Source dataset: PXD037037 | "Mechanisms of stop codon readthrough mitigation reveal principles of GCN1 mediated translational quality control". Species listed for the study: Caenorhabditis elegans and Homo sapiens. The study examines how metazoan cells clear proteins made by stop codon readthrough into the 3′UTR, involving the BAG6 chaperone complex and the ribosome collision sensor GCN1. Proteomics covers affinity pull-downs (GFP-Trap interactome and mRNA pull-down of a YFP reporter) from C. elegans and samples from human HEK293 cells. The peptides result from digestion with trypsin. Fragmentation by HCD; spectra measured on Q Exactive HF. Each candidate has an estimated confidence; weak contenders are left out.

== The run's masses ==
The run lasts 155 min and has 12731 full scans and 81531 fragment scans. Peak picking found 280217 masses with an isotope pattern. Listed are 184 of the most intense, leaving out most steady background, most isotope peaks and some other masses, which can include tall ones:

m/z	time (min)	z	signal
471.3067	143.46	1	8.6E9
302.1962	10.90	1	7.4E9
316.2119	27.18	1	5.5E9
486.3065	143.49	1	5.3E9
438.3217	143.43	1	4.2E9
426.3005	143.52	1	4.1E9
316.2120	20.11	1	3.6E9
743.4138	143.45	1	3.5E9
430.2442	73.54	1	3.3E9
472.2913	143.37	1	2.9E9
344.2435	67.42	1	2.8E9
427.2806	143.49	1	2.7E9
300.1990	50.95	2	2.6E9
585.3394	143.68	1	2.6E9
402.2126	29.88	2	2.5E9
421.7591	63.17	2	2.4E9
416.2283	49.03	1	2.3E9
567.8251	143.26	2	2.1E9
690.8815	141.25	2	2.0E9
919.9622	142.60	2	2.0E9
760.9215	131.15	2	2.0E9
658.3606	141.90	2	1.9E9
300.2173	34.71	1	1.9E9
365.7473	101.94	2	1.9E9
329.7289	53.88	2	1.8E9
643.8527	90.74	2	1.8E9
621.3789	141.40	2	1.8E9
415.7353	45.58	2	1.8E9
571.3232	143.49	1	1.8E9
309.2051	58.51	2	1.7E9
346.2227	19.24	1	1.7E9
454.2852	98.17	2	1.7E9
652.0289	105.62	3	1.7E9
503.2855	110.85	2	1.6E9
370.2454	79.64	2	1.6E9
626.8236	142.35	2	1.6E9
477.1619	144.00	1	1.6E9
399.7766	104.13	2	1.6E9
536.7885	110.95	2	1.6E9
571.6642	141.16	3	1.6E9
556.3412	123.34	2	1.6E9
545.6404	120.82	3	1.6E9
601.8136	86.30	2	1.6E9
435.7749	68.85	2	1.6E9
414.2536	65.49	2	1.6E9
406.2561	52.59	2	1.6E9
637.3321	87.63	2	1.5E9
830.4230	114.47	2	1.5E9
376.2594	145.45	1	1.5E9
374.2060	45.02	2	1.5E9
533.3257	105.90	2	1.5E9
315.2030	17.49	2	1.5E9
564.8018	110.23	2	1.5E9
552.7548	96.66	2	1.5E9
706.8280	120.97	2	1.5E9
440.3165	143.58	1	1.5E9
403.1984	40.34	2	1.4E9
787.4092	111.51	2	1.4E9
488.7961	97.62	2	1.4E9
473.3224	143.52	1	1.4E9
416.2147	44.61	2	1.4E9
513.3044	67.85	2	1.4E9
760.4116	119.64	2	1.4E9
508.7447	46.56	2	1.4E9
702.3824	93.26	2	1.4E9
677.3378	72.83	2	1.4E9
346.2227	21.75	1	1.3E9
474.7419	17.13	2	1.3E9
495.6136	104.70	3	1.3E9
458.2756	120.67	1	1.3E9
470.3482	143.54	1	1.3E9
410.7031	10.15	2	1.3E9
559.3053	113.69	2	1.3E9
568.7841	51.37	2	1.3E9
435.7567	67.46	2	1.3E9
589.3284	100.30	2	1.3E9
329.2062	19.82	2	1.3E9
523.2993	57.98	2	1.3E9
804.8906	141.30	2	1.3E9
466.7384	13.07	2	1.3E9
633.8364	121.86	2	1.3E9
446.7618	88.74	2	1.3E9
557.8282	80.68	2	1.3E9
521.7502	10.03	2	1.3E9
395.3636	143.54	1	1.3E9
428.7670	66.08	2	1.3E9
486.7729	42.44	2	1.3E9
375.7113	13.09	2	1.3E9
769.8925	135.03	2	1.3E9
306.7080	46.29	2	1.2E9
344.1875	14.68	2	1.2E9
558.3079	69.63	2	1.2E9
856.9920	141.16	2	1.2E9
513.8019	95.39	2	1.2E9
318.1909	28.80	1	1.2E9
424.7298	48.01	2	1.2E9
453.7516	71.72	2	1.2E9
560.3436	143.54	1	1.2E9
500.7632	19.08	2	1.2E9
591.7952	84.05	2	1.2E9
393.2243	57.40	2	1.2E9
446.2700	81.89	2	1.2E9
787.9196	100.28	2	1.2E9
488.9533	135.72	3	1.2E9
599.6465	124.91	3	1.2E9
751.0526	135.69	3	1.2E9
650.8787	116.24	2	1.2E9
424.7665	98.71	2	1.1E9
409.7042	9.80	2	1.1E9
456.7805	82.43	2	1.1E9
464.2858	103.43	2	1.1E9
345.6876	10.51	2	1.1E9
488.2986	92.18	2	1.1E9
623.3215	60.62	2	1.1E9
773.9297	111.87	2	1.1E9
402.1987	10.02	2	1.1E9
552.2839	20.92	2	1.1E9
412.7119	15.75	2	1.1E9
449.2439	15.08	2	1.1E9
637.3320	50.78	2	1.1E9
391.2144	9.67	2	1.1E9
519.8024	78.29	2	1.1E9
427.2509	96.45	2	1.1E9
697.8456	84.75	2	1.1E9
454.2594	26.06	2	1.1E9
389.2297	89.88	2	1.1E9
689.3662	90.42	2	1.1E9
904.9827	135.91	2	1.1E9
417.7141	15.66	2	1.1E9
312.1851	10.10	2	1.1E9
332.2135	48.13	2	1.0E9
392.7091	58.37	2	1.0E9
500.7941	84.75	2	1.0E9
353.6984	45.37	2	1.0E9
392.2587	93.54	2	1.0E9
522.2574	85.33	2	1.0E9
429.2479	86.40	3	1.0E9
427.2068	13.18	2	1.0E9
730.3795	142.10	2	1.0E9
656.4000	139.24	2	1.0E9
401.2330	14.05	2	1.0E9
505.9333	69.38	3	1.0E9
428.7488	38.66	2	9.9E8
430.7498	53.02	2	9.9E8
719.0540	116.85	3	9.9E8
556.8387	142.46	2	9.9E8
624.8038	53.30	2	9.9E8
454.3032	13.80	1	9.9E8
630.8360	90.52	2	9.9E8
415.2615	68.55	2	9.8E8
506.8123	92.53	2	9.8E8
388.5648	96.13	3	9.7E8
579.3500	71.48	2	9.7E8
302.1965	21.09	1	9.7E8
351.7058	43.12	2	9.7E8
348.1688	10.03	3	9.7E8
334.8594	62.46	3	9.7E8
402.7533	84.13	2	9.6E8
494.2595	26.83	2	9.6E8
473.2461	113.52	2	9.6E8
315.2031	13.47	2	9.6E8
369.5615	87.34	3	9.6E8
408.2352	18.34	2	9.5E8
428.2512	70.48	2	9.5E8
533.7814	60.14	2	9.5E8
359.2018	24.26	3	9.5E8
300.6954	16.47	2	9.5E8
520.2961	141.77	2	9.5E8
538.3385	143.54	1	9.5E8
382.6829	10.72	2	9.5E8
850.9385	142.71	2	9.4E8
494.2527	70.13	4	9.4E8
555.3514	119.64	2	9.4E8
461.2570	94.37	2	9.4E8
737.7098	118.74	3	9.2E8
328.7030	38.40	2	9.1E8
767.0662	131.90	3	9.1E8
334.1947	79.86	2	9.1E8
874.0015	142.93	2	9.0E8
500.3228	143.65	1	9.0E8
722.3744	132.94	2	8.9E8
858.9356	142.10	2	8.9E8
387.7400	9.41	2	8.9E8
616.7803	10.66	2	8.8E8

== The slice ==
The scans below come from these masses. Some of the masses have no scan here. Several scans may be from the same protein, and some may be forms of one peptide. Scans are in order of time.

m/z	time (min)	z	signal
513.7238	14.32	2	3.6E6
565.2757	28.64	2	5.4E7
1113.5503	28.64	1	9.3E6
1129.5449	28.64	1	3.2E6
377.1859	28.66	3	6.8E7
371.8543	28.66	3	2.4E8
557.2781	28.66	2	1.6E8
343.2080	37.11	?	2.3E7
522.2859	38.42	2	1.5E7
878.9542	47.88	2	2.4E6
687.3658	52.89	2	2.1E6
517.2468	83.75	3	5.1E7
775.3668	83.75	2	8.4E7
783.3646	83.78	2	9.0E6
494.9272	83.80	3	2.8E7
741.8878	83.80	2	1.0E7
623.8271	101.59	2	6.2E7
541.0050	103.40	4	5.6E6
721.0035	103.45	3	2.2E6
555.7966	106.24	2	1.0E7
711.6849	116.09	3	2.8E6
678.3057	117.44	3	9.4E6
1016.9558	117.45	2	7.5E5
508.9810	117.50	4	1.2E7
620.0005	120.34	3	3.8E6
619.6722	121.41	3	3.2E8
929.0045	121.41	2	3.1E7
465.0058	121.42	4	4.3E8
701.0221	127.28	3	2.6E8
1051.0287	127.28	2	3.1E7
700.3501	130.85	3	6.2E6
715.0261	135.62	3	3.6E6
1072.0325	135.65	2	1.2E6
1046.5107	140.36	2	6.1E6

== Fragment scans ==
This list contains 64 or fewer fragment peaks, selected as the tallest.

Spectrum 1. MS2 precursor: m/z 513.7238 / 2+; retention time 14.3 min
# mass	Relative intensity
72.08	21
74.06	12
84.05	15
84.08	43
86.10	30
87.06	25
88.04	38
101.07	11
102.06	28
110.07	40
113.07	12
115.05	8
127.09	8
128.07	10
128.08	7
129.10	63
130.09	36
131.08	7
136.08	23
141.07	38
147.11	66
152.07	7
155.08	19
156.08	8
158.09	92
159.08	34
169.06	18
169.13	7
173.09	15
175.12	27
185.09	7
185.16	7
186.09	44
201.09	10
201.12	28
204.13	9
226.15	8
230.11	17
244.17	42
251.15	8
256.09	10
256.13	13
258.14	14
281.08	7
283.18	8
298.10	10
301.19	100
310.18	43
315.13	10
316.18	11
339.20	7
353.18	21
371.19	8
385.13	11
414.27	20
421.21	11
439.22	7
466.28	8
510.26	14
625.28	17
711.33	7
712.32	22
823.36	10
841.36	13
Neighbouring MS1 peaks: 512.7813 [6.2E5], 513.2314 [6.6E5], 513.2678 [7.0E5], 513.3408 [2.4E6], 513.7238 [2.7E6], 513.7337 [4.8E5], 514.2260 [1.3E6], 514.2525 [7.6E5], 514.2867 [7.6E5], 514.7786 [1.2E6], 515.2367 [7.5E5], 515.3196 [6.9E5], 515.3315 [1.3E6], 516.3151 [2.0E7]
Annotated peaks:
y1 +K	147.11
y2 +Y	310.18
y3 +E	439.22
y4 +A	510.26
y5 +N[+0.9840]	625.28
y6 +S	712.32
y7 +E	841.36
b2 +NA	186.09
b3 +E	315.13
y1-H2O	129.10
y1-NH3	130.09
y3-H2O	421.21
b2-NH3	169.06
b3-NH3	298.10
b4-NH3	385.13
a1	87.06
a2	158.09
immonium E-H2O	84.05
immonium K-NH3	84.08
immonium E	102.06
immonium Y	136.08
Rank 1: NAESN[+0.9840]AEYK
How sure: confident, 99%
Runners-up: none found

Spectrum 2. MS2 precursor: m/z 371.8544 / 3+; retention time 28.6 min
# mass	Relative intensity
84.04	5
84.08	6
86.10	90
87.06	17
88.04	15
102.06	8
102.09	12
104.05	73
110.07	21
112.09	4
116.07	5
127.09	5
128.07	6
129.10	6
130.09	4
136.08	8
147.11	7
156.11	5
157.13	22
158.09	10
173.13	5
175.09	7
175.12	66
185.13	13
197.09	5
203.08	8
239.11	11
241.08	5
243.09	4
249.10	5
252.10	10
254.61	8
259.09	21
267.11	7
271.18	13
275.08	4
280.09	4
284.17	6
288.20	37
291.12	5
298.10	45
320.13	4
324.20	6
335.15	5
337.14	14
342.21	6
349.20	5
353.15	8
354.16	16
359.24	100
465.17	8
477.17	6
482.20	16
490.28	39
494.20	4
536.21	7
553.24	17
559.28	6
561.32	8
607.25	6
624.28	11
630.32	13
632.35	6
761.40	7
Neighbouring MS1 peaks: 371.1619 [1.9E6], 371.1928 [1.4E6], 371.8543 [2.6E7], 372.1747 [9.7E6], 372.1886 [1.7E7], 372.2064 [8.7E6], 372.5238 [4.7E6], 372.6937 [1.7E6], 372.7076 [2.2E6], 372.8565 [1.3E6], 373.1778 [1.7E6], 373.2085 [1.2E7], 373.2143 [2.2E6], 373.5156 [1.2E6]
Annotated peaks:
y1 +R	175.12
y2 +L	288.20
y3 +A	359.24
y4 +M	490.28
y5 +A	561.32
y6 +A	632.35
y7 +E	761.40
b3 +NTH	353.15
b4 +E	482.20
b5 +A	553.24
b6 +A	624.28
y1-NH3	158.09
y2-NH3	271.18
y3-NH3	342.21
b3-H2O	335.15
b4-NH3	465.17
b5-NH3	536.21
b6-NH3	607.25
a1	87.06
int(AL-CO)	157.13
int(AM-CO)	175.09
int(AL)	185.13
int(AM)	203.08
int(TH)	239.11
int(HE-H2O)	249.10
int(HE)	267.11
immonium E-H2O	84.04
immonium L/I	86.10
immonium E	102.06
immonium M	104.05
immonium H	110.07
immonium R-NH3	112.09
Rank 1: NTHEAAMALR
How sure: confident, 99%
Runners-up: none found

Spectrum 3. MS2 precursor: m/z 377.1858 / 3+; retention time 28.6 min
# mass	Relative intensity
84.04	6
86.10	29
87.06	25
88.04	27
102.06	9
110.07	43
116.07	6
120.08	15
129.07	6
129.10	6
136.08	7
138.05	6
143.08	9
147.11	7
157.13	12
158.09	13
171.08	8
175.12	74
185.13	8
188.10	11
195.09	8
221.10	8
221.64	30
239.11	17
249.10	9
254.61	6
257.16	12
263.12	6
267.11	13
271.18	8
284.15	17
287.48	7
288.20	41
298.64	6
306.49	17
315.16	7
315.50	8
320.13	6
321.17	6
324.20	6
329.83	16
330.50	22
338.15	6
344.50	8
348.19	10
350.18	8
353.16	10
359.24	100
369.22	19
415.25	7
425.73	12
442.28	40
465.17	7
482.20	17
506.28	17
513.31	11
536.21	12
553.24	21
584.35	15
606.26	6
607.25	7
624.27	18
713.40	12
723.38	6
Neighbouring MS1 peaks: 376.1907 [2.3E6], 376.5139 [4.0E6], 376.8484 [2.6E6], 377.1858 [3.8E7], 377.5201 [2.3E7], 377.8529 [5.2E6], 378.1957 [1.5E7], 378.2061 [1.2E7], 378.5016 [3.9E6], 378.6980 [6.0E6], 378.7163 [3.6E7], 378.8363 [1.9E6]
Relative to scan 2, this peptide measures about 15.99 Da heavier. Recurring here: scan 2's b3, b4, b5, b6, y1, y2 and y3. Moved by the same mass: scan 2's y4 to 506.28.
Annotated peaks:
y1 +R	175.12
y2 +L	288.20
y3 +A	359.24
y4 +M[+15.9949]	506.28
b3 +NTH	353.16
b4 +E	482.20
b5 +A	553.24
b6 +A	624.27
y1-NH3	158.09
y2-NH3	271.18
y4-CH4SO	442.28
y5-CH4SO	513.31
y6-CH4SO	584.35
y7-CH4SO	713.40
b4-NH3	465.17
b5-NH3	536.21
b6-H2O	606.26
b6-NH3	607.25
a1	87.06
a2	188.10
int(AA)	143.08
int(AL-CO)	157.13
int(AL)	185.13
int(TH-H2O)	221.10
int(TH)	239.11
int(HE-H2O)	249.10
int(HE)	267.11
int(HEA-H2O)	320.13
int(HEA)	338.15
immonium E-H2O	84.04
immonium L/I	86.10
immonium E	102.06
immonium H	110.07
Rank 1: NTHEAAM[+15.9949]ALR
How sure: confident, 99%
Runners-up: none found

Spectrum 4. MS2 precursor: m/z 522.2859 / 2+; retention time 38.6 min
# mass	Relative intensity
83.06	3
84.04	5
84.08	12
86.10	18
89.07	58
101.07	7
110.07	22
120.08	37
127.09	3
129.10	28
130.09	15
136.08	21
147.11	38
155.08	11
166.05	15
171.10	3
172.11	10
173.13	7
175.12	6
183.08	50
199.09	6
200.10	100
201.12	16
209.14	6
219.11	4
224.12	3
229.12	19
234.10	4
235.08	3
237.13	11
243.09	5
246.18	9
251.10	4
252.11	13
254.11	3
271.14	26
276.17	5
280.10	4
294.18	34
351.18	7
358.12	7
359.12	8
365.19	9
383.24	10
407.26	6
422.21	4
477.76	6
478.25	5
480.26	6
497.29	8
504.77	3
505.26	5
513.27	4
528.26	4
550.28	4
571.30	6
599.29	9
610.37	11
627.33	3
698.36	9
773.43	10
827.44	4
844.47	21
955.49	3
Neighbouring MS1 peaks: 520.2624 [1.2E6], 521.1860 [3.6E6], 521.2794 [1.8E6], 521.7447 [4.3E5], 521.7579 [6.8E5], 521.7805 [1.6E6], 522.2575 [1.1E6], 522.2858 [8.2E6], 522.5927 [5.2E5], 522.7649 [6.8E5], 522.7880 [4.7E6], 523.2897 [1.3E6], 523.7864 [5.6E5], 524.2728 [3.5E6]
Annotated peaks: -
Rank 1: no reliable match

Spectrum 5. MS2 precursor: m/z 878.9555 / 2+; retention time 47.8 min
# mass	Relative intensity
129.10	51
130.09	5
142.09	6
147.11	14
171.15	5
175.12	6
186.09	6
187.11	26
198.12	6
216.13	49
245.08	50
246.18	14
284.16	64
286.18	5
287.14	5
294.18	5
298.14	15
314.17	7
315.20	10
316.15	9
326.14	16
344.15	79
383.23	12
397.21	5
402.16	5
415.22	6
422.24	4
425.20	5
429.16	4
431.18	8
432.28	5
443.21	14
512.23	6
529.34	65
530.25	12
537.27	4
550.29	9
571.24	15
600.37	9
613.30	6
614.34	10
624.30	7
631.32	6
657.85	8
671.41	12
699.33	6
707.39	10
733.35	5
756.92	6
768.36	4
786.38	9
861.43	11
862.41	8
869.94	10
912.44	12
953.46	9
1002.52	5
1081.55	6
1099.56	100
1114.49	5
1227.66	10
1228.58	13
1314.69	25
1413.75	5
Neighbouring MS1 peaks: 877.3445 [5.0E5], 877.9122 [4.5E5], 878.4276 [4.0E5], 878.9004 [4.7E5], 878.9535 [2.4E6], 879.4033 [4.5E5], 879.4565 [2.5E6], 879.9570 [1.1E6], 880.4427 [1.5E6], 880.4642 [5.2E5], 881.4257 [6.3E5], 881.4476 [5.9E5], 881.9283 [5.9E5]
Annotated peaks:
y1 +K	147.11
y2 +V	246.18
y3 +K[+58.0055]	432.28
y4 +P	529.34
y5 +A	600.37
y6 +A	671.41
y9 +TDD	1002.52
y10 +P	1099.56
y10²⁺	550.29
y11 +K	1227.66
y11²⁺	614.34
y12 +S	1314.69
y12²⁺	657.85
y13 +V	1413.75
y13²⁺	707.39
y14²⁺ +V	756.92
b2 +ED	245.08
b3 +V	344.15
b4 +V	443.21
b5 +S	530.25
y1-H2O	129.10
y1-NH3	130.09
y10-H2O	1081.55
b3-H2O	326.14
b4-H2O	425.20
b5-H2O	512.23
b9-H2O	953.46
a3	316.15
a4	415.22
precursor-H2O²⁺	869.94
int(VS)	187.11
int(SK-H2O)	198.12
int(SK)	216.13
int(PK[+58.0055])	284.16
int(K[+58.0055]V)	286.18
int(DVV)	314.17
int(VSK)	315.20
int(PK[+58.0055]V)	383.23
int(PTDD)	429.16
int(PTDDAA)	571.24
Rank 1: EDVVSKPTDDAAPK[+58.0055]VK
How sure: leaning, 75%
Runners-up: none found

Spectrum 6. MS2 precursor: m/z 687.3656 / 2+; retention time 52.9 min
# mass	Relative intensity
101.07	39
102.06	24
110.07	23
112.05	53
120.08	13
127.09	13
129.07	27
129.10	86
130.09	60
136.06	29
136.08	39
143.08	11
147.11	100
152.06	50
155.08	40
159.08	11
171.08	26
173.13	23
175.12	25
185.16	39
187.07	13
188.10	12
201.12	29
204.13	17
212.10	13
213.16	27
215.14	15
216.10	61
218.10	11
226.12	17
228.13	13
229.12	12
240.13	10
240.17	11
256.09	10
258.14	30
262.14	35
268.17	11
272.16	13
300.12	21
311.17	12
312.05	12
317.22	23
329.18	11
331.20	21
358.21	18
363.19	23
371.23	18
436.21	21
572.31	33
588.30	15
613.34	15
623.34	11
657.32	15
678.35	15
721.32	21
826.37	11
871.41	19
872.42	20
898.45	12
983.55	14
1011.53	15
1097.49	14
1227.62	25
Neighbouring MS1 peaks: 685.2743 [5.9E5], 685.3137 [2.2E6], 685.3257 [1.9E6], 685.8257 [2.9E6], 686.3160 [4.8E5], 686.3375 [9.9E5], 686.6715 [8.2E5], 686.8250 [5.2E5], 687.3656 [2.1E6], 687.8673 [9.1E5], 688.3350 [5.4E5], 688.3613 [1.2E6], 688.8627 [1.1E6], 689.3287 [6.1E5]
Annotated peaks:
y1 +K	147.11
y2 +D	262.14
y3 +T	363.19
y11²⁺	623.34
b2 +GA	129.07
b3 +S	216.10
b4 +I	329.18
b6 +QR	613.34
b9 +PGM	898.45
b10 +L	1011.53
b12 +TD	1227.62
y1-H2O	129.10
y1-NH3	130.09
b4-H2O	311.17
a2	101.07
a3	188.10
a10	983.55
precursor-H2O²⁺	678.35
int(ASI)	272.16
Rank 1: GASIQRPGMLTDK
How sure: confident, 99%
Runners-up: none found

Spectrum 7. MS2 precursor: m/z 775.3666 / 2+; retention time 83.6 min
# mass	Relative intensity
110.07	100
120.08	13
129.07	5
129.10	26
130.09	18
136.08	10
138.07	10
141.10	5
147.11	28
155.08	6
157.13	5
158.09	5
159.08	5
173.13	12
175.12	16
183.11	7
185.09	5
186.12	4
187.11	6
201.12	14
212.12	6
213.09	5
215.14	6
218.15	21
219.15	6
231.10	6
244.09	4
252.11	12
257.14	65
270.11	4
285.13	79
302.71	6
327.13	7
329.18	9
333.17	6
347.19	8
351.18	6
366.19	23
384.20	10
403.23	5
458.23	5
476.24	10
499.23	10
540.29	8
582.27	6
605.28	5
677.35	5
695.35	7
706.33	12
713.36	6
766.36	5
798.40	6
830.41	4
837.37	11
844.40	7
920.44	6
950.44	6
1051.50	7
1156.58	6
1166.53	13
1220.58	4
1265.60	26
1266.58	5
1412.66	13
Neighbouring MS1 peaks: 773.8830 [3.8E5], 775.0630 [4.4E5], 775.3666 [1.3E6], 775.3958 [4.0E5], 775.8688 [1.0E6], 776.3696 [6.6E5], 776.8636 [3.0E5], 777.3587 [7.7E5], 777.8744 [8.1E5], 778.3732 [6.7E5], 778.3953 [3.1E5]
Annotated peaks:
y1 +K	147.11
y2 +A	218.15
y3 +E	347.19
y4 +E	476.24
y5 +E	605.28
y6 +T	706.33
y7 +M	837.37
y8 +I	950.44
y9 +T	1051.50
y10 +D	1166.53
y11 +V	1265.60
y12 +F	1412.66
b2 +HF	285.13
b3 +V	384.20
b4 +D	499.23
b6 +TI	713.36
b7 +M	844.40
y1-H2O	129.10
y1-NH3	130.09
y2-NH3	201.12
y3-H2O	329.18
y4-H2O	458.23
b3-H2O	366.19
b5-H2O	582.27
b6-H2O	695.35
a2	257.14
precursor-H2O²⁺	766.36
int(TE-H2O)	213.09
int(TI)	215.14
int(TE)	231.10
immonium H	110.07
immonium F	120.08
Rank 1: HFVDTIMTEEEAK
How sure: confident, 99%
Runners-up: none found

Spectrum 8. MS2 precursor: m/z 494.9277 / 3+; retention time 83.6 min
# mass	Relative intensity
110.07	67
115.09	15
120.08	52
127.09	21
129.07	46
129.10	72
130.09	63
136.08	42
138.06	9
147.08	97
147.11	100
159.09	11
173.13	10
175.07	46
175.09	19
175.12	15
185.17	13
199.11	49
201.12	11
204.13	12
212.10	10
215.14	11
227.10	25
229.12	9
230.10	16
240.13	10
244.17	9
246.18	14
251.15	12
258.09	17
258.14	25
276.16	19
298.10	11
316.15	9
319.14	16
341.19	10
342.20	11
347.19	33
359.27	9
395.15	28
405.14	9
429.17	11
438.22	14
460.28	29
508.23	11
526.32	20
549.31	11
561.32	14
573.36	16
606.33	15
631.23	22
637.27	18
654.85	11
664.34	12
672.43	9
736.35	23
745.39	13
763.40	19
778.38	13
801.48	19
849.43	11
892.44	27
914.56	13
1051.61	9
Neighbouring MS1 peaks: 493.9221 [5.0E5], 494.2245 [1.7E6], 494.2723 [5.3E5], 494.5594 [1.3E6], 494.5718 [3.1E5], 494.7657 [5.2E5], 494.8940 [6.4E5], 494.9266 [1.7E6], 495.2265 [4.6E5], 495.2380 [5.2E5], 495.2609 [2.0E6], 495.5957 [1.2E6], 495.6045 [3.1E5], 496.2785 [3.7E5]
Annotated peaks:
y1 +K	147.11
y2 +E	276.16
y3 +A	347.19
y4 +L	460.28
y5 +I	573.36
y6 +V	672.43
y7 +E	801.48
y8 +I	914.56
y9 +H	1051.61
y9²⁺	526.32
y10²⁺ +C[+57.0215]	606.33
y11²⁺ +P	654.85
b2 +SS	175.07
y1-H2O	129.10
y1-NH3	130.09
y2-H2O	258.14
a2	147.08
int(EV-CO)	201.12
int(EV)	229.12
int(PC[+57.0215]-CO)	230.10
int(HI)	251.15
int(PC[+57.0215])	258.09
int(C[+57.0215]H)	298.10
int(IEV)	342.20
int(PC[+57.0215]H)	395.15
int(PC[+57.0215]HI)	508.23
int(PC[+57.0215]HIE)	637.27
int(PC[+57.0215]HIEV)	736.35
immonium H	110.07
Rank 1: SSPC[+57.0215]HIEVILAEK
How sure: confident, 99%
Runners-up: none found

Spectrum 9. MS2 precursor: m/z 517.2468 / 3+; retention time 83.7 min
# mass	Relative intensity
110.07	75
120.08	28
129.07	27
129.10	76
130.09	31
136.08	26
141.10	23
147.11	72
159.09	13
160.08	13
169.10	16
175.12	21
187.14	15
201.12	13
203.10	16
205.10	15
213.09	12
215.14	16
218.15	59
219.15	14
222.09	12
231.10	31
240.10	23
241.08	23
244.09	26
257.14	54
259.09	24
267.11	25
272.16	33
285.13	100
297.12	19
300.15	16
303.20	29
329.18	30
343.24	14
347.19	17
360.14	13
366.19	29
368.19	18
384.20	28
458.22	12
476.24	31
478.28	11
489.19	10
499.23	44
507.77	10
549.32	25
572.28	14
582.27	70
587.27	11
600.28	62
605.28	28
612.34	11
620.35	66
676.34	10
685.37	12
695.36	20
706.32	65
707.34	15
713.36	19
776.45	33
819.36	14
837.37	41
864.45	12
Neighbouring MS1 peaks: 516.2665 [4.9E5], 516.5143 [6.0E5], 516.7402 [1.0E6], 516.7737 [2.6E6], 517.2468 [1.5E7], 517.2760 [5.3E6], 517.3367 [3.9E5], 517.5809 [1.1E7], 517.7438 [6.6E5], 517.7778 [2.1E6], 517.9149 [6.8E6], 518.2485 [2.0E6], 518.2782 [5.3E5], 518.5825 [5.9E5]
The same neutral mass as scan 7, in a different charge state and at about the same time. Shared peaks include that scan's b6, y1, y2, y3, y4, y5, y6 and y7.
Annotated peaks:
y1 +K	147.11
y2 +A	218.15
y3 +E	347.19
y4 +E	476.24
y5 +E	605.28
y6 +T	706.32
y7 +M	837.37
b2 +HF	285.13
b3 +V	384.20
b4 +D	499.23
b5 +T	600.28
b6 +I	713.36
y1-H2O	129.10
y1-NH3	130.09
y2-NH3	201.12
y3-H2O	329.18
y4-H2O	458.22
y5-H2O	587.27
y7-H2O	819.36
b3-H2O	366.19
b5-H2O	582.27
b6-H2O	695.36
a2	257.14
a5	572.28
a6	685.37
int(TI-CO)	187.14
int(TE-CO)	203.10
int(TE-H2O)	213.09
int(TI)	215.14
int(TE)	231.10
int(EE-H2O)	241.08
int(EE)	259.09
int(TEE)	360.14
int(TEEE)	489.19
immonium H	110.07
immonium F	120.08
Rank 1: HFVDTIMTEEEAK
How sure: confident, 99%
Runners-up: none found

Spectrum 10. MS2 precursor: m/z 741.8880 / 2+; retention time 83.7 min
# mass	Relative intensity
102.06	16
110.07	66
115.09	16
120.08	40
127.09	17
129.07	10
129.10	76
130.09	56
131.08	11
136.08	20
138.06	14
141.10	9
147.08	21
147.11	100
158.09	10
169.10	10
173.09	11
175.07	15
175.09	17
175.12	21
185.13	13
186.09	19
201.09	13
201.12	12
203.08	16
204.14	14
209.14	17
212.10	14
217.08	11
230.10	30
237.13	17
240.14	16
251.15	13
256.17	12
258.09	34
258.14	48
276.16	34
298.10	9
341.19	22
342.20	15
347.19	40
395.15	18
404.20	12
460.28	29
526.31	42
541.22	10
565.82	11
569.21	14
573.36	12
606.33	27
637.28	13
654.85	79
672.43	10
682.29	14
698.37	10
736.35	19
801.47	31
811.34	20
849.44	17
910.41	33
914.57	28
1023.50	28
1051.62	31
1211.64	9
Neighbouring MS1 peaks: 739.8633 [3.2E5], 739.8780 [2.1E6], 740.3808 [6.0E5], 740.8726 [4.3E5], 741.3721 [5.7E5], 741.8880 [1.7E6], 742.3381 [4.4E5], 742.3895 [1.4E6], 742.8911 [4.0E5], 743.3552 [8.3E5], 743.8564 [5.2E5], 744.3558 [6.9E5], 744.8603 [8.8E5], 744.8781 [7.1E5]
Same neutral mass as scan 8, in a different charge state and at about the same time. Shared peaks include scan 8's y5, y6, y7, y8, y9, y9²⁺, y10²⁺ and y11²⁺.
Annotated peaks:
y1 +K	147.11
y2 +E	276.16
y3 +A	347.19
y4 +L	460.28
y5 +I	573.36
y6 +V	672.43
y7 +E	801.47
y8 +I	914.57
y9 +H	1051.62
y9²⁺	526.31
y10 +C[+57.0215]	1211.64
y10²⁺	606.33
y11²⁺ +P	654.85
y12²⁺ +S	698.37
b2 +SS	175.07
b5 +PC[+57.0215]H	569.21
b6 +I	682.29
b7 +E	811.34
b8 +V	910.41
b9 +I	1023.50
y1-H2O	129.10
y1-NH3	130.09
y2-H2O	258.14
a2	147.08
a5	541.22
int(AE-CO)	173.09
int(LA)	185.13
int(AE)	201.09
int(PC[+57.0215]-CO)	230.10
int(HI)	251.15
int(PC[+57.0215])	258.09
int(C[+57.0215]H)	298.10
int(IEV)	342.20
int(PC[+57.0215]H)	395.15
int(PC[+57.0215]HIE)	637.28
int(PC[+57.0215]HIEV)	736.35
immonium E	102.06
immonium H	110.07
Rank 1: SSPC[+57.0215]HIEVILAEK
How sure: confident, 99%
Runners-up: none found

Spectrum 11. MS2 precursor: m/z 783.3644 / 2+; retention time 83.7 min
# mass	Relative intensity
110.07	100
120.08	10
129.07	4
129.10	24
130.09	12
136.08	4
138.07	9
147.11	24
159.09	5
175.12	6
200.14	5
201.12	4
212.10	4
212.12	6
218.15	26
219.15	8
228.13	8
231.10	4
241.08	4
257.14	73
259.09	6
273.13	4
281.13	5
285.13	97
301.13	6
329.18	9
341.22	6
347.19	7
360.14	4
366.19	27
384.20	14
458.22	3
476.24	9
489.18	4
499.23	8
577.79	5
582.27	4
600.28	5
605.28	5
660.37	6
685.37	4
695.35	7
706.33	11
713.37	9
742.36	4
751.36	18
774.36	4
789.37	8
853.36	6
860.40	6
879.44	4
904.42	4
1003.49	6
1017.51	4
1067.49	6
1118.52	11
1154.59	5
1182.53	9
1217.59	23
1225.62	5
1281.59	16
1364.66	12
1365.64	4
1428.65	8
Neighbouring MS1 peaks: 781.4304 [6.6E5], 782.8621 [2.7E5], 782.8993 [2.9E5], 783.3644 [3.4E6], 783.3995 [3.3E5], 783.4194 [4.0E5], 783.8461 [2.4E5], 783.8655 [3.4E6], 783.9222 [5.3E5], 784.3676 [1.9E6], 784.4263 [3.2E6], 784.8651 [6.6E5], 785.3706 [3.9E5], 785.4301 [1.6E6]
Compared with scan 7, this peptide measures about 16.00 Da heavier. Recurring here: scan 7's b4, b6, y1, y2, y3, y4, y5 and y6. Shifted by that mass: that scan's b7 to 860.40, y7 to 853.36, y9 to 1067.49, y10 to 1182.53, y11 to 1281.59.
Annotated peaks:
y1 +K	147.11
y2 +A	218.15
y3 +E	347.19
y4 +E	476.24
y5 +E	605.28
y6 +T	706.33
y7 +M[+15.9949]	853.36
y9 +TI	1067.49
y10 +D	1182.53
y11 +V	1281.59
y12 +F	1428.65
b2 +HF	285.13
b3 +V	384.20
b4 +D	499.23
b5 +T	600.28
b6 +I	713.37
b7 +M[+15.9949]	860.40
y1-H2O	129.10
y1-NH3	130.09
y2-H2O	200.14
y2-NH3	201.12
y3-H2O	329.18
y4-H2O	458.22
y7-CH4SO	789.37
y9-CH4SO	1003.49
y10-CH4SO	1118.52
y11-CH4SO	1217.59
y12-CH4SO	1364.66
b3-H2O	366.19
b5-H2O	582.27
b6-H2O	695.35
a2	257.14
precursor-CH4SO²⁺	751.36
precursor-H2O²⁺	774.36
int(TE)	231.10
int(EE-H2O)	241.08
int(EE)	259.09
immonium H	110.07
immonium F	120.08
Rank 1: HFVDTIM[+15.9949]TEEEAK
How sure: confident, 99%
Runners-up: none found

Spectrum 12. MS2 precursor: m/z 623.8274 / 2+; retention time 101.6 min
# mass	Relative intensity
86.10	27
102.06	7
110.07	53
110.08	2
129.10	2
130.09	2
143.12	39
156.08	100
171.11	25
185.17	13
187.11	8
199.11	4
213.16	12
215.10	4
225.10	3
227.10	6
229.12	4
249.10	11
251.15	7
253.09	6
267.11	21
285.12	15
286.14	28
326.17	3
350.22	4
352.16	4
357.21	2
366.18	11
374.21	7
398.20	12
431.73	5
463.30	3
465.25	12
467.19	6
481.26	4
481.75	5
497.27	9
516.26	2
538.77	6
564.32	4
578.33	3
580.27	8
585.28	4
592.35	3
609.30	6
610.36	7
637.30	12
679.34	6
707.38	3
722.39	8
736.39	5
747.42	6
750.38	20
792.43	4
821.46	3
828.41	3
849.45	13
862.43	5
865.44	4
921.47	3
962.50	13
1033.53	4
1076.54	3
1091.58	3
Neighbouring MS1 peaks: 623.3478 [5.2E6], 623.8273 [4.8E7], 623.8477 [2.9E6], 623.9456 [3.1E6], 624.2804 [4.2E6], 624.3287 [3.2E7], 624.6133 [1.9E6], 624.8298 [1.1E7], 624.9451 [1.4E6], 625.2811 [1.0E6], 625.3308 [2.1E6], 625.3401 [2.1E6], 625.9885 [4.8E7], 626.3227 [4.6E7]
Annotated peaks:
y1 +H	156.08
y2 +E	285.12
y3 +I	398.20
y4 +V	497.27
y5 +L	610.36
y6 +H	747.42
y6²⁺	374.21
y7 +D	862.43
y7²⁺	431.73
y8²⁺ +V	481.26
y9 +D	1076.54
y9²⁺	538.77
b2 +GL	171.11
b3 +D	286.14
b6 +VDH	637.30
b7 +L	750.38
b8 +V	849.45
b10 +IE	1091.58
y2-H2O	267.11
y5-H2O	592.35
a2	143.12
a6	609.30
a7	722.39
a8	821.46
int(LV-CO)	185.17
int(DV-CO)	187.11
int(LV)	213.16
int(DV)	215.10
int(DH-CO)	225.10
int(LD)	229.12
int(HL)	251.15
int(DH)	253.09
int(HLV)	350.22
int(VDH)	352.16
int(DHL)	366.18
int(HLVI)	463.30
int(VDHL)	465.25
int(DVDH)	467.19
immonium L/I	86.10
immonium E	102.06
immonium H	110.07
Rank 1: GLDVDHLVIEH
How sure: confident, 99%
Runners-up: none found

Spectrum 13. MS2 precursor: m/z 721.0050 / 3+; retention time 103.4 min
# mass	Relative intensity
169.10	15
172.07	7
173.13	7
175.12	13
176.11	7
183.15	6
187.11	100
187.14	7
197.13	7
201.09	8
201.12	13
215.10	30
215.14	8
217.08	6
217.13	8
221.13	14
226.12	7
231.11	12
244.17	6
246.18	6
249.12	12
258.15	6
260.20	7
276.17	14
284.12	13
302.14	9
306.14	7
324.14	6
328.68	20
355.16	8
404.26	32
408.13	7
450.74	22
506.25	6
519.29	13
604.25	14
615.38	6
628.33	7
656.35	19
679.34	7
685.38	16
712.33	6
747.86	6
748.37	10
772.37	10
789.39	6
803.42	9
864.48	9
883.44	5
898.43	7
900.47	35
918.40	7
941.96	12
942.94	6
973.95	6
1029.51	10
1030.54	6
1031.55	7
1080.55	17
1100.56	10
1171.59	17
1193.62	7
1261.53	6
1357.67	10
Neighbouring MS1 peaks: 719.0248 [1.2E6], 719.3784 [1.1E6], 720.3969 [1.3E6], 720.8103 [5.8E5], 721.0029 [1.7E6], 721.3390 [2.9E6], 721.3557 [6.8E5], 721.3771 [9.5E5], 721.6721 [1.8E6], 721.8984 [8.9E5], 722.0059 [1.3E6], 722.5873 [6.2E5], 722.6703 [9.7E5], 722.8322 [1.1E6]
Annotated peaks:
y3 +TRK	404.26
y4 +D	519.29
y5 +H	656.35
y5²⁺	328.68
y6 +F	803.42
y7 +P	900.47
y7²⁺	450.74
y8 +E	1029.51
y9 +A	1100.56
y10 +A	1171.59
y11 +W	1357.67
y11²⁺	679.34
y12²⁺ +H	747.86
y16²⁺	973.95
b2 +DV	215.10
b3 +S	302.14
b11	1261.53
y7-NH3	883.44
y8-H2O²⁺	506.25
y16-CH4SO²⁺	941.96
b3-H2O	284.12
b4-H2O	355.16
a2	187.11
int(AE)	201.09
int(DT)	217.08
int(VSA)	258.15
int(SAF)	306.14
int(HW)	324.14
y12²⁺ 13C	748.37
Rank 1: DVSAFM[+15.9949]HWAAEPFHDTRK
How sure: confident, 99%
Runners-up: none found

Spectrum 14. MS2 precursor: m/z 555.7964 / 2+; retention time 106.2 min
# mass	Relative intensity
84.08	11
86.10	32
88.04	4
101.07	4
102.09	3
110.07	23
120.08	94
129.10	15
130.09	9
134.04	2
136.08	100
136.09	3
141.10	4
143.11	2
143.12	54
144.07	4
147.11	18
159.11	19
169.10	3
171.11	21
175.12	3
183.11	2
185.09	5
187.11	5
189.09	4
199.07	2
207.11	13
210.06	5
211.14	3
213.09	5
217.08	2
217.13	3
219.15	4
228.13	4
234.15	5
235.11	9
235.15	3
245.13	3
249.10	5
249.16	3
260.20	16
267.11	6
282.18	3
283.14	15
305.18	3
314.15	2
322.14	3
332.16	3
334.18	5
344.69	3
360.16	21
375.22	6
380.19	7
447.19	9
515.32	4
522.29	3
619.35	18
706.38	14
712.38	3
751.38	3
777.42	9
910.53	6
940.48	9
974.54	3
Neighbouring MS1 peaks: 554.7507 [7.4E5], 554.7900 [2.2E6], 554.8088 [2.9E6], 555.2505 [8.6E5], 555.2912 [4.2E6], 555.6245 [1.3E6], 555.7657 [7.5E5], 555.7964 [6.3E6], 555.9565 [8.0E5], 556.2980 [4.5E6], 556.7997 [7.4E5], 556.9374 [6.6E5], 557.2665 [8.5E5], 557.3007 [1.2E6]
Annotated peaks:
y1 +K	147.11
y2 +L	260.20
y3 +D	375.22
y4 +F	522.29
y5 +P	619.35
y6 +S	706.38
y7 +A	777.42
y8 +Y	940.48
b2 +AV	171.11
b3 +Y	334.18
y1-H2O	129.10
y1-NH3	130.09
y6-H2O²⁺	344.69
a2	143.12
int(SP)	185.09
int(YA-CO)	207.11
int(PF-CO)	217.13
int(YA)	235.11
int(PF)	245.13
int(SPF-H2O)	314.15
int(YAS)	322.14
int(SPF)	332.16
int(PFD)	360.16
int(SPFD)	447.19
immonium K-NH3	84.08
immonium L/I	86.10
immonium D	88.04
immonium F	120.08
immonium Y	136.08
Rank 1: AVYASPFDLK
How sure: confident, 99%
Runners-up: none found

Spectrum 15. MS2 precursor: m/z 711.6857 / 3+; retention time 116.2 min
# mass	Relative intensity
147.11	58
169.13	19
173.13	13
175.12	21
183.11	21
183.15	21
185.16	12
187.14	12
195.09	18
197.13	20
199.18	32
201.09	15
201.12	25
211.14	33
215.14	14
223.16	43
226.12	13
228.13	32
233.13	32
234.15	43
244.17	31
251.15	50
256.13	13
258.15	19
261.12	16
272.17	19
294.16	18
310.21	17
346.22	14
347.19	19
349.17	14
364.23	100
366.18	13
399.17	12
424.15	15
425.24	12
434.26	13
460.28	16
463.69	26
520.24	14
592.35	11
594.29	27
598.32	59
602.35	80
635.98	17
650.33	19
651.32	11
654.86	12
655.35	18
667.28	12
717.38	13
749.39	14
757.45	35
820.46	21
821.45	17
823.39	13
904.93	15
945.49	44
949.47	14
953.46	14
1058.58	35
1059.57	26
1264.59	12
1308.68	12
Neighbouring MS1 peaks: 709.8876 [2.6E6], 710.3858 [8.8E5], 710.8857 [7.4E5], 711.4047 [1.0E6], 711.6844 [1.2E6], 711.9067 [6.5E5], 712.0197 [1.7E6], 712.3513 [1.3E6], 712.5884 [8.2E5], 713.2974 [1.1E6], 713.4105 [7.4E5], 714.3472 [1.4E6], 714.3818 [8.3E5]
Annotated peaks:
y1 +K	147.11
y3 +AE	347.19
y4 +L	460.28
y11	1308.68
y11²⁺	654.86
y14²⁺ +M[+31.9898]SS	823.39
y15²⁺ +Y	904.93
y16²⁺ +P	953.46
y16³⁺	635.98
b2 +IN	228.13
y2-H2O	258.15
Rank 1: INPYM[+31.9898]SSPC[+57.0215]HIEVILAEK
How sure: tentative, 40%
Runners-up: none found

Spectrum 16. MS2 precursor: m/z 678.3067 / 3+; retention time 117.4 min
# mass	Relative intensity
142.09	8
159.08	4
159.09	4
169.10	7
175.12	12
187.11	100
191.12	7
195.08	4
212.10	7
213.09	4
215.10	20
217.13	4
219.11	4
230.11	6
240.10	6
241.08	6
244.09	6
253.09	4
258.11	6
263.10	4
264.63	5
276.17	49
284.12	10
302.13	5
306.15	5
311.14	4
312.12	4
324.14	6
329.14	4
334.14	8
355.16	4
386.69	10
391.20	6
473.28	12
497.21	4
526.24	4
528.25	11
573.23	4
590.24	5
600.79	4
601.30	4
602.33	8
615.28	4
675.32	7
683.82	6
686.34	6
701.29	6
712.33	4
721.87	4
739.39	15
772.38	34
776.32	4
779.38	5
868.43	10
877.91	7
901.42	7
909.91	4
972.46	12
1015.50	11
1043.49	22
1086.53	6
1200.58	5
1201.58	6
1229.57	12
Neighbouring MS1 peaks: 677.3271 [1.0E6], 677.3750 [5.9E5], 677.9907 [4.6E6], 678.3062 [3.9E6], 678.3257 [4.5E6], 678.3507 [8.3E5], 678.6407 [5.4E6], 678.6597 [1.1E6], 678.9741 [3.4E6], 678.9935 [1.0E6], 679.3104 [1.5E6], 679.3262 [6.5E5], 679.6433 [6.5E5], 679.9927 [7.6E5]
Relative to scan 13, the neutral mass is about 128.09 Da lighter. The peaks in common include that scan's b2 and b3. Shifted by that mass, divided by the ion's charge: scan 13's y3 to 276.17 (y2 here), y4 to 391.20 (y3 here), y5 to 528.25 (y4 here), y5²⁺ to 264.63 (y4²⁺ here), y6 to 675.32 (y5 here).
Annotated peaks:
y1 +R	175.12
y2 +T	276.17
y3 +D	391.20
y4 +H	528.25
y4²⁺	264.63
y5 +F	675.32
y6 +P	772.38
y6²⁺	386.69
y7 +E	901.42
y8 +A	972.46
y9 +A	1043.49
y10 +W	1229.57
y10²⁺	615.28
y11²⁺ +H	683.82
y15²⁺	909.91
b2 +DV	215.10
b3 +S	302.13
y15-CH4SO²⁺	877.91
b3-H2O	284.12
b4-H2O	355.16
a2	187.11
int(SA)	159.08
int(AF-CO)	191.12
int(AF)	219.11
int(HD)	253.09
int(SAF)	306.15
int(HW)	324.14
int(PFHD)	497.21
immonium W	159.09
Rank 1: DVSAFM[+15.9949]HWAAEPFHDTR
How sure: confident, 99%
Runners-up: none found

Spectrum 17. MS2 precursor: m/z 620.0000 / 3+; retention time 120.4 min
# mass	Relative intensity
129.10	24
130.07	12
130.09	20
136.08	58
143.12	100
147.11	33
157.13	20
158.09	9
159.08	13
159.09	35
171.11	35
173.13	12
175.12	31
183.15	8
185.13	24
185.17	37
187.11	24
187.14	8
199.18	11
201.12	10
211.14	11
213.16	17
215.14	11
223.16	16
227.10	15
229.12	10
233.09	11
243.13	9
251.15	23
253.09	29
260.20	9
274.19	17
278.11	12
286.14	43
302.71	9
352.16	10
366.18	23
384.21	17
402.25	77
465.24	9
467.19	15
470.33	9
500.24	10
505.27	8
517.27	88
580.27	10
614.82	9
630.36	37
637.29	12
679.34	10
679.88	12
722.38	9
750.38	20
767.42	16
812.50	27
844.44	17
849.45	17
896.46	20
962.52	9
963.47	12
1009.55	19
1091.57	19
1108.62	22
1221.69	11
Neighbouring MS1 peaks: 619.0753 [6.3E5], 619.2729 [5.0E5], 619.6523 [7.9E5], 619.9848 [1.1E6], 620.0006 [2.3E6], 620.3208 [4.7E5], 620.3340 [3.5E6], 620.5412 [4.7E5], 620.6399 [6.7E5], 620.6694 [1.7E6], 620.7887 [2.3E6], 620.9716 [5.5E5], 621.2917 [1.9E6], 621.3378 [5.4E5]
Against scan 12, the neutral mass is about 611.34 Da heavier. Recurring here: that scan's b2, b3, b6, b7, b8 and b10. Moved by the same mass: scan 12's y1 to 767.42 (y6 here), y2 to 896.46 (y7 here), y3 to 1009.55 (y8 here), y4 to 1108.62 (y9 here), y5 to 1221.69 (y10 here).
Annotated peaks:
y1 +R	175.12
y3 +VQ	402.25
y4 +N[+0.9840]	517.27
y5 +I	630.36
y6 +H	767.42
y6²⁺	384.21
y7 +E	896.46
y8 +I	1009.55
y8²⁺	505.27
y9 +V	1108.62
y10 +L	1221.69
y11²⁺ +H	679.88
y14²⁺ +DVD	844.44
b2 +GL	171.11
b3 +D	286.14
b5 +VD	500.24
b6 +H	637.29
b7 +L	750.38
b8 +V	849.45
b9 +I	962.52
b10 +E	1091.57
b11²⁺ +H	614.82
y1-NH3	158.09
a2	143.12
a7	722.38
int(LV-CO)	185.17
int(LD-CO)	201.12
int(LV)	213.16
int(IE-CO)	215.14
int(HL-CO)	223.16
int(LD)	229.12
int(IE)	243.13
int(HL)	251.15
int(DH)	253.09
int(VDH)	352.16
int(DHL)	366.18
int(VDHL)	465.24
int(DVDH)	467.19
Rank 1: GLDVDHLVIEHIN[+0.9840]VQR
How sure: confident, 98%
Runners-up: none found

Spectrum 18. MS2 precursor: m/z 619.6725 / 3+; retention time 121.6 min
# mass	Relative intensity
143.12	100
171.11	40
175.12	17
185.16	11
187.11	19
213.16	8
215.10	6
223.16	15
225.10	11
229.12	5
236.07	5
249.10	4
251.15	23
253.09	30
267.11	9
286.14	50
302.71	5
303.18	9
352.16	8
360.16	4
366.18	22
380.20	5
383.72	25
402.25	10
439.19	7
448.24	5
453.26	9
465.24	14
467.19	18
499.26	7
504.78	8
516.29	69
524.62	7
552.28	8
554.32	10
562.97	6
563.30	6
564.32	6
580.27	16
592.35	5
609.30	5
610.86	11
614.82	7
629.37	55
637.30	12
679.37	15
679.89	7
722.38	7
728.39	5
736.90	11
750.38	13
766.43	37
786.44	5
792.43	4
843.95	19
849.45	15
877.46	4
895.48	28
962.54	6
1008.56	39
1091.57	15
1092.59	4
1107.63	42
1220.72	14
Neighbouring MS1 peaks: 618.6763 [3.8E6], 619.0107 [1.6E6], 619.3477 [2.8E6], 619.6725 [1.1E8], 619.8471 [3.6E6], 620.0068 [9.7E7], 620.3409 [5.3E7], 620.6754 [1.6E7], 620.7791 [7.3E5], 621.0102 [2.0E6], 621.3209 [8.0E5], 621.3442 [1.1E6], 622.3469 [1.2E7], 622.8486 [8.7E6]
Relative to scan 17, the neutral mass is about 0.98 Da lighter. Shared peaks include that scan's b6, b7, b8, b9, b10, b11²⁺, y1 and y3. Moved by the same mass, divided by the ion's charge: that scan's y4 to 516.29, y5 to 629.37, y6 to 766.43, y6²⁺ to 383.72, y7 to 895.48.
Annotated peaks:
y1 +R	175.12
y2 +Q	303.18
y3 +V	402.25
y4 +N	516.29
y5 +I	629.37
y6 +H	766.43
y6²⁺	383.72
y7 +E	895.48
y7²⁺	448.24
y8 +I	1008.56
y8²⁺	504.78
y9 +V	1107.63
y9²⁺	554.32
y10 +L	1220.72
y10²⁺	610.86
y12²⁺ +DH	736.90
y13²⁺ +V	786.44
y13³⁺	524.62
y14²⁺ +D	843.95
y14³⁺	562.97
b2 +GL	171.11
b3 +D	286.14
b6 +VDH	637.30
b7 +L	750.38
b8 +V	849.45
b9 +I	962.54
b10 +E	1091.57
b11²⁺ +H	614.82
b13²⁺ +IN	728.39
y4-NH3	499.26
y7-H2O	877.46
a2	143.12
a6	609.30
int(LV-CO)	185.16
int(DV-CO)	187.11
int(LV)	213.16
int(DV)	215.10
int(HL-CO)	223.16
int(DH-CO)	225.10
int(LD)	229.12
int(EH-H2O)	249.10
int(HL)	251.15
int(DH)	253.09
int(EH)	267.11
int(VDH)	352.16
int(DHL)	366.18
int(IEH)	380.20
int(VDHL)	465.24
int(DVDH)	467.19
Rank 1: GLDVDHLVIEHINVQR
How sure: confident, 99%
Runners-up: none found

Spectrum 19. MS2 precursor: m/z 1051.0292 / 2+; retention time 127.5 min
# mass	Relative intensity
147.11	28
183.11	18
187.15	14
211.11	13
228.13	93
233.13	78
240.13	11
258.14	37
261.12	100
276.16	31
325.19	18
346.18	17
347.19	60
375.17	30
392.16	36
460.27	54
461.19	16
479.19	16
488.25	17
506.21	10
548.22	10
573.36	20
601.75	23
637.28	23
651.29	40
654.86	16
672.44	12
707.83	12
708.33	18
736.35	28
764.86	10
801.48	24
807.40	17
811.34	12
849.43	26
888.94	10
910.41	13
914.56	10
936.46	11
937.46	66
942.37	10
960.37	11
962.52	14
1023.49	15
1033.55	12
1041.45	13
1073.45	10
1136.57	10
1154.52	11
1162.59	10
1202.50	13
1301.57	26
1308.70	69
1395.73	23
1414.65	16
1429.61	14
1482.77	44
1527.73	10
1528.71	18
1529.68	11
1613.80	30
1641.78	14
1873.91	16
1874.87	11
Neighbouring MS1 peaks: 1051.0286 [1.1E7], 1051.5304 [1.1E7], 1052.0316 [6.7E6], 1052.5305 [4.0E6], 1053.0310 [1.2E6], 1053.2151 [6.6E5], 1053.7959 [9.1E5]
Against scan 10, this peptide measures about 618.28 Da heavier. The peaks in common include that scan's y1, y2, y3, y4, y5, y7, y8 and y11²⁺. Shifted by that mass: that scan's b7 to 1429.61 (b12 here), b8 to 1528.71 (b13 here), b9 to 1641.78 (b14 here).
Annotated peaks:
y1 +K	147.11
y2 +E	276.16
y3 +A	347.19
y4 +L	460.27
y5 +I	573.36
y7 +EV	801.48
y8 +I	914.56
y11 +PC[+57.0215]H	1308.70
y11²⁺	654.86
y12 +S	1395.73
y13 +S	1482.77
y14 +M	1613.80
y14²⁺	807.40
y15²⁺ +Y	888.94
y16 +P	1873.91
y16²⁺	937.46
b2 +IN	228.13
b3 +P	325.19
b4 +Y	488.25
b12	1429.61
b13 +V	1528.71
b14 +I	1641.78
y2-H2O	258.14
b2-NH3	211.11
int(PY-CO)	233.13
int(PY)	261.12
int(NPY)	375.17
int(PYM)	392.16
int(PYMS)	479.19
int(NPYM)	506.21
int(PC[+57.0215]HIE)	637.28
int(PC[+57.0215]HIEV)	736.35
Rank 1: INPYMSSPC[+57.0215]HIEVILAEK
How sure: confident, 99%
Runners-up: none found

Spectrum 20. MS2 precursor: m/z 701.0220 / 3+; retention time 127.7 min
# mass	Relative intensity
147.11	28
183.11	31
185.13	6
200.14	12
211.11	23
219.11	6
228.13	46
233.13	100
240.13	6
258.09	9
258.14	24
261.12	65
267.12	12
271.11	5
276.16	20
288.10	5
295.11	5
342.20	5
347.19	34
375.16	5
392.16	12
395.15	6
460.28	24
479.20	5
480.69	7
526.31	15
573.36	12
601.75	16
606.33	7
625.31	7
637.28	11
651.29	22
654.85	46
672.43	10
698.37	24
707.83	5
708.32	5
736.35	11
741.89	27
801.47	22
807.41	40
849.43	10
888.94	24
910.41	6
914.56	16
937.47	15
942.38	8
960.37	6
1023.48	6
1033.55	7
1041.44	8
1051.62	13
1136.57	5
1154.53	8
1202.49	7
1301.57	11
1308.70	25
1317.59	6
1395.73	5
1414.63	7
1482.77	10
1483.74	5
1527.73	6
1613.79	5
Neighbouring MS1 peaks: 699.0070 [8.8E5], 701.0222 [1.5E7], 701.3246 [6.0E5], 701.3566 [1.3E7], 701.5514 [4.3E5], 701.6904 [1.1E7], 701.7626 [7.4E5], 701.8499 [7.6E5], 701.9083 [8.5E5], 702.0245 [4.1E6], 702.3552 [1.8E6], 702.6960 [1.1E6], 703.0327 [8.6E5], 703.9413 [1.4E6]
The same neutral mass as scan 19, at another charge and at about the same time. Recurring here: scan 19's y8, y11, y11²⁺, y12, y13, y14²⁺, y15²⁺ and y16²⁺.
Annotated peaks:
y1 +K	147.11
y2 +E	276.16
y3 +A	347.19
y4 +L	460.28
y5 +I	573.36
y6 +V	672.43
y7 +E	801.47
y8 +I	914.56
y9 +H	1051.62
y9²⁺	526.31
y10²⁺ +C[+57.0215]	606.33
y11 +P	1308.70
y11²⁺	654.85
y12 +S	1395.73
y12²⁺	698.37
y13 +S	1482.77
y13²⁺	741.89
y14²⁺ +M	807.41
y15²⁺ +Y	888.94
y16²⁺ +P	937.47
y16³⁺	625.31
b2 +IN	228.13
y2-H2O	258.14
b2-NH3	211.11
a2	200.14
int(LA)	185.13
int(PY-CO)	233.13
int(PC[+57.0215])	258.09
int(PY)	261.12
int(YM-CO)	267.12
int(YM)	295.11
int(IEV)	342.20
int(NPY)	375.16
int(PYM)	392.16
int(PC[+57.0215]H)	395.15
int(PYMS)	479.20
int(PC[+57.0215]HIE)	637.28
int(PC[+57.0215]HIEV)	736.35
Rank 1: INPYMSSPC[+57.0215]HIEVILAEK
How sure: confident, 99%
Runners-up: none found

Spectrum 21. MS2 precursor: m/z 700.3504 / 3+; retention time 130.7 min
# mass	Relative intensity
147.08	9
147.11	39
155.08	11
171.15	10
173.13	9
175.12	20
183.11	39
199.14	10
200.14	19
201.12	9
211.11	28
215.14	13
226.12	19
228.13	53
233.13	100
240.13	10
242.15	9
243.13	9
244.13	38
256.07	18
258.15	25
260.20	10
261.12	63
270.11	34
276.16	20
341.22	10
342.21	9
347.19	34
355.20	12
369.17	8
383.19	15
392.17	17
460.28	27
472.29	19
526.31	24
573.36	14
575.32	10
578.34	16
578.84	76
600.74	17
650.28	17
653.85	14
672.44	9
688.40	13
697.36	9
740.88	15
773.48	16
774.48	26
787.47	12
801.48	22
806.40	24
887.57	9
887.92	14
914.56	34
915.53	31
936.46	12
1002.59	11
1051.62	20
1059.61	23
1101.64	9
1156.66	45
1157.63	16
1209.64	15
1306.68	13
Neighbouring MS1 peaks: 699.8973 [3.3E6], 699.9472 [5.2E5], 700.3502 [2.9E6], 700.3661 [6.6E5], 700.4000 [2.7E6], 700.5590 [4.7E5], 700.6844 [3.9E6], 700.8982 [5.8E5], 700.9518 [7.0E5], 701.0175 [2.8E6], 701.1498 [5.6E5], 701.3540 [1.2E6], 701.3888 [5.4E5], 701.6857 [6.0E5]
Annotated peaks:
y1 +K	147.11
y2 +E	276.16
y3 +A	347.19
y4 +L	460.28
y5 +I	573.36
y7 +EV	801.48
y8 +I	914.56
y9 +H	1051.62
y9²⁺	526.31
y13²⁺	740.88
y14²⁺ +M	806.40
y15²⁺ +Y	887.92
y16²⁺ +P	936.46
b2 +IN	228.13
y2-H2O	258.15
y11-H2O	1306.68
y11-H2O²⁺	653.85
y12-H2O²⁺	697.36
b2-NH3	211.11
a2	200.14
int(S[-18.0106]SP[+15.9949])	270.11
int(IEV)	342.21
int(PYM)	392.17
Rank 1: INPYMS[-18.0106]SP[+15.9949]C[+57.0215]HIEVILAEK
How sure: tentative, 45%
Runners-up: INPYM[+15.9949]S[-18.0106]SPC[+57.0215]HIEVILAEK - doubtful, 20%; INPYM[+15.9949]SS[-18.0106]PC[+57.0215]HIEVILAEK - doubtful, 20%

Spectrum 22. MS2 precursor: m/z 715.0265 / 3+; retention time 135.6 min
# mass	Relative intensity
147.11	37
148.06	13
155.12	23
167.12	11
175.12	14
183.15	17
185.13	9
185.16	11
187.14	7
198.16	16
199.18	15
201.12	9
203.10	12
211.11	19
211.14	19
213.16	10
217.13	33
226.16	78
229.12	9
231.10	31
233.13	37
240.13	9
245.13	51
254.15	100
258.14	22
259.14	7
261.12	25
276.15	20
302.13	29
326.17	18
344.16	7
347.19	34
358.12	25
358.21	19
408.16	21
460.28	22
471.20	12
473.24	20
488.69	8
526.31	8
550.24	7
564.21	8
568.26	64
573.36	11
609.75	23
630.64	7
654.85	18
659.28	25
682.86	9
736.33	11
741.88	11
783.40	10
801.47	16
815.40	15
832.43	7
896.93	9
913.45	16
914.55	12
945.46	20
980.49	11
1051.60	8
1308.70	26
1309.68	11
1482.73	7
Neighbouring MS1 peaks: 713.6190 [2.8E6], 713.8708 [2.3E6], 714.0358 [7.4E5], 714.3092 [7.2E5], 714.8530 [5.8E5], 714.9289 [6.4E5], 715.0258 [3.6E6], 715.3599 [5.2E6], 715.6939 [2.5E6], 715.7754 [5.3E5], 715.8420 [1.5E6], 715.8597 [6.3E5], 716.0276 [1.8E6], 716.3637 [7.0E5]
Relative to scan 20, this peptide measures about 42.01 Da heavier. Recurring here: that scan's y4, y5, y7, y8, y9²⁺, y11, y11²⁺ and y13²⁺.
Annotated peaks:
y1 +K	147.11
y2 +E	276.15
y3 +A	347.19
y4 +L	460.28
y5 +I	573.36
y7 +EV	801.47
y8 +I	914.55
y9²⁺ +H	526.31
y11 +PC[+57.0215]	1308.70
y11²⁺	654.85
y13²⁺ +SS	741.88
y14²⁺ +M[+15.9949]	815.40
y15²⁺ +Y	896.93
y16²⁺ +P	945.46
b2 +[+26.0157]-IN	254.15
y2-H2O	258.14
y14-CH4SO²⁺	783.40
a2	226.16
int(PYM[+15.9949])	408.16
Rank 1: [+26.0157]-INPYM[+15.9949]SSPC[+57.0215]HIEVILAEK
How sure: fairly confident, 85%
Runners-up: none found

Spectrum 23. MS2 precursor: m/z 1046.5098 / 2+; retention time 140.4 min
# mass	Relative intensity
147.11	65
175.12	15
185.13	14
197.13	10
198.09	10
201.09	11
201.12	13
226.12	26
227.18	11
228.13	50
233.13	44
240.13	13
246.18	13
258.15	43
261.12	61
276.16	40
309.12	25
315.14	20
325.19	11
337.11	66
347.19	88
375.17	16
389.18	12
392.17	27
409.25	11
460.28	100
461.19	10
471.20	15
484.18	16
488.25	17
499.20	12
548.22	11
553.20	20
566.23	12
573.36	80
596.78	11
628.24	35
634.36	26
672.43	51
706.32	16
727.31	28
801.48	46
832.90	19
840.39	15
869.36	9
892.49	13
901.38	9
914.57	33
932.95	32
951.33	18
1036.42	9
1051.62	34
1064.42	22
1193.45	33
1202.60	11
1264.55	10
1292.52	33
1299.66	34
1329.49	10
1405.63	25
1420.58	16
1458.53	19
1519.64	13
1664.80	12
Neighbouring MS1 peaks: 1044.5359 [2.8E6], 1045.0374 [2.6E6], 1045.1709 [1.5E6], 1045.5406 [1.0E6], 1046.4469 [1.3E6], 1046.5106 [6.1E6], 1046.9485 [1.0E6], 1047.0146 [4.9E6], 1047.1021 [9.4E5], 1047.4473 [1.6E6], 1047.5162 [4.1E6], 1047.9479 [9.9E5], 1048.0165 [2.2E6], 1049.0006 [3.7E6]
Relative to scan 19, the neutral mass is about 9.04 Da lighter. The peaks in common include scan 19's b4, y1, y2, y3, y4, y5, y7 and y8. Moved by the same mass, divided by the ion's charge: that scan's b12 to 1420.58, y11 to 1299.66, y16²⁺ to 932.95.
Annotated peaks:
y1 +K	147.11
y2 +E	276.16
y3 +A	347.19
y4 +L	460.28
y5 +I	573.36
y6 +V	672.43
y7 +E	801.48
y8 +I	914.57
y9 +H	1051.62
y10 +C[+47.9847]	1202.60
y11 +P	1299.66
y16²⁺	932.95
b2 +IN	228.13
b3 +P	325.19
b4 +Y	488.25
b6 +MS	706.32
b12	1420.58
y2-H2O	258.15
int(LA)	185.13
int(AE)	201.09
int(IL)	227.18
int(PY-CO)	233.13
int(PY)	261.12
int(NPY)	375.17
int(PYM)	392.17
int(PC[+47.9847]HI)	499.20
int(PYMSS)	566.23
int(PC[+47.9847]HIE)	628.24
int(PC[+47.9847]HIEV)	727.31
Rank 1: INPYMSSPC[+47.9847]HIEVILAEK
How sure: fairly confident, 90%
Runners-up: none found

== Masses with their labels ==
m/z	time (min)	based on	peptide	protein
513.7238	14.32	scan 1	NAESN[+0.9840]AEYK	rpl-17
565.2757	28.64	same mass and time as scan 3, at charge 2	NTHEAAM[+15.9949]ALR	rpl-17
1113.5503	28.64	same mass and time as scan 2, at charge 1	NTHEAAMALR	rpl-17
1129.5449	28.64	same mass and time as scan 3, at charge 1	NTHEAAM[+15.9949]ALR	rpl-17
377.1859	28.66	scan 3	NTHEAAM[+15.9949]ALR	rpl-17
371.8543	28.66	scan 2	NTHEAAMALR	rpl-17
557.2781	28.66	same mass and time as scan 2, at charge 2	NTHEAAMALR	rpl-17
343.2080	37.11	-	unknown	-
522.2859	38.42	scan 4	unknown	-
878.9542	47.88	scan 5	EDVVSKPTDDAAPK[+58.0055]VK (uncertain)	rpl-17, if the peptide is right
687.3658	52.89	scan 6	GASIQRPGMLTDK	cyc-1
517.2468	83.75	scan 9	HFVDTIMTEEEAK	cyc-1
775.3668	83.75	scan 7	HFVDTIMTEEEAK	cyc-1
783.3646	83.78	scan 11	HFVDTIM[+15.9949]TEEEAK	cyc-1
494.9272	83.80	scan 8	SSPC[+57.0215]HIEVILAEK	rpl-17
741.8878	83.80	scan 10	SSPC[+57.0215]HIEVILAEK	rpl-17
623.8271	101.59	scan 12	GLDVDHLVIEH	rpl-17
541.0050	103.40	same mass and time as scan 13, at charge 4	DVSAFM[+15.9949]HWAAEPFHDTRK	cyc-1
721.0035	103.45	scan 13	DVSAFM[+15.9949]HWAAEPFHDTRK	cyc-1
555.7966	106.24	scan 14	AVYASPFDLK	mrpl-9
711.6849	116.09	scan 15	INPYM[+31.9898]SSPC[+57.0215]HIEVILAEK (only a guess)	rpl-17, if the peptide is right
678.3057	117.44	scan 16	DVSAFM[+15.9949]HWAAEPFHDTR	cyc-1
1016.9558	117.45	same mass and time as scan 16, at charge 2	DVSAFM[+15.9949]HWAAEPFHDTR	cyc-1
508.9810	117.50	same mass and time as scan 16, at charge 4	DVSAFM[+15.9949]HWAAEPFHDTR	cyc-1
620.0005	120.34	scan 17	GLDVDHLVIEHIN[+0.9840]VQR	rpl-17
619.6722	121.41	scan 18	GLDVDHLVIEHINVQR	rpl-17
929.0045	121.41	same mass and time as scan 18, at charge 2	GLDVDHLVIEHINVQR	rpl-17
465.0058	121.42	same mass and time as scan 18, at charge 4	GLDVDHLVIEHINVQR	rpl-17
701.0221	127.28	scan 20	INPYMSSPC[+57.0215]HIEVILAEK	rpl-17
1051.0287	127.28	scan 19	INPYMSSPC[+57.0215]HIEVILAEK	rpl-17
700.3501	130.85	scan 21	INPYMS[-18.0106]SP[+15.9949]C[+57.0215]HIEVILAEK (site uncertain)	rpl-17
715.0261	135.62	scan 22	[+26.0157]-INPYM[+15.9949]SSPC[+57.0215]HIEVILAEK	rpl-17
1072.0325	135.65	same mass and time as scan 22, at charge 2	[+26.0157]-INPYM[+15.9949]SSPC[+57.0215]HIEVILAEK	rpl-17
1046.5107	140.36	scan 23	INPYMSSPC[+47.9847]HIEVILAEK	rpl-17

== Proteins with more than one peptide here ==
- Scans 1, 2, 3, 8, 10, 12, 17, 18, 19, 20, 21, 22 and 23: 6 peptides of Large ribosomal subunit protein uL22 (rpl-17, Q9BL19). These scans cover residues 30-39, 99-123 and 138-155 of its 187 residues. Scans 5 and 15 may belong here too.
- Scans 6, 7, 9, 11, 13 and 16: 4 peptides of Cytochrome c domain-containing protein (cyc-1, Q18853). These scans cover residues 87-99, 114-126 and 221-238 of its 285 residues.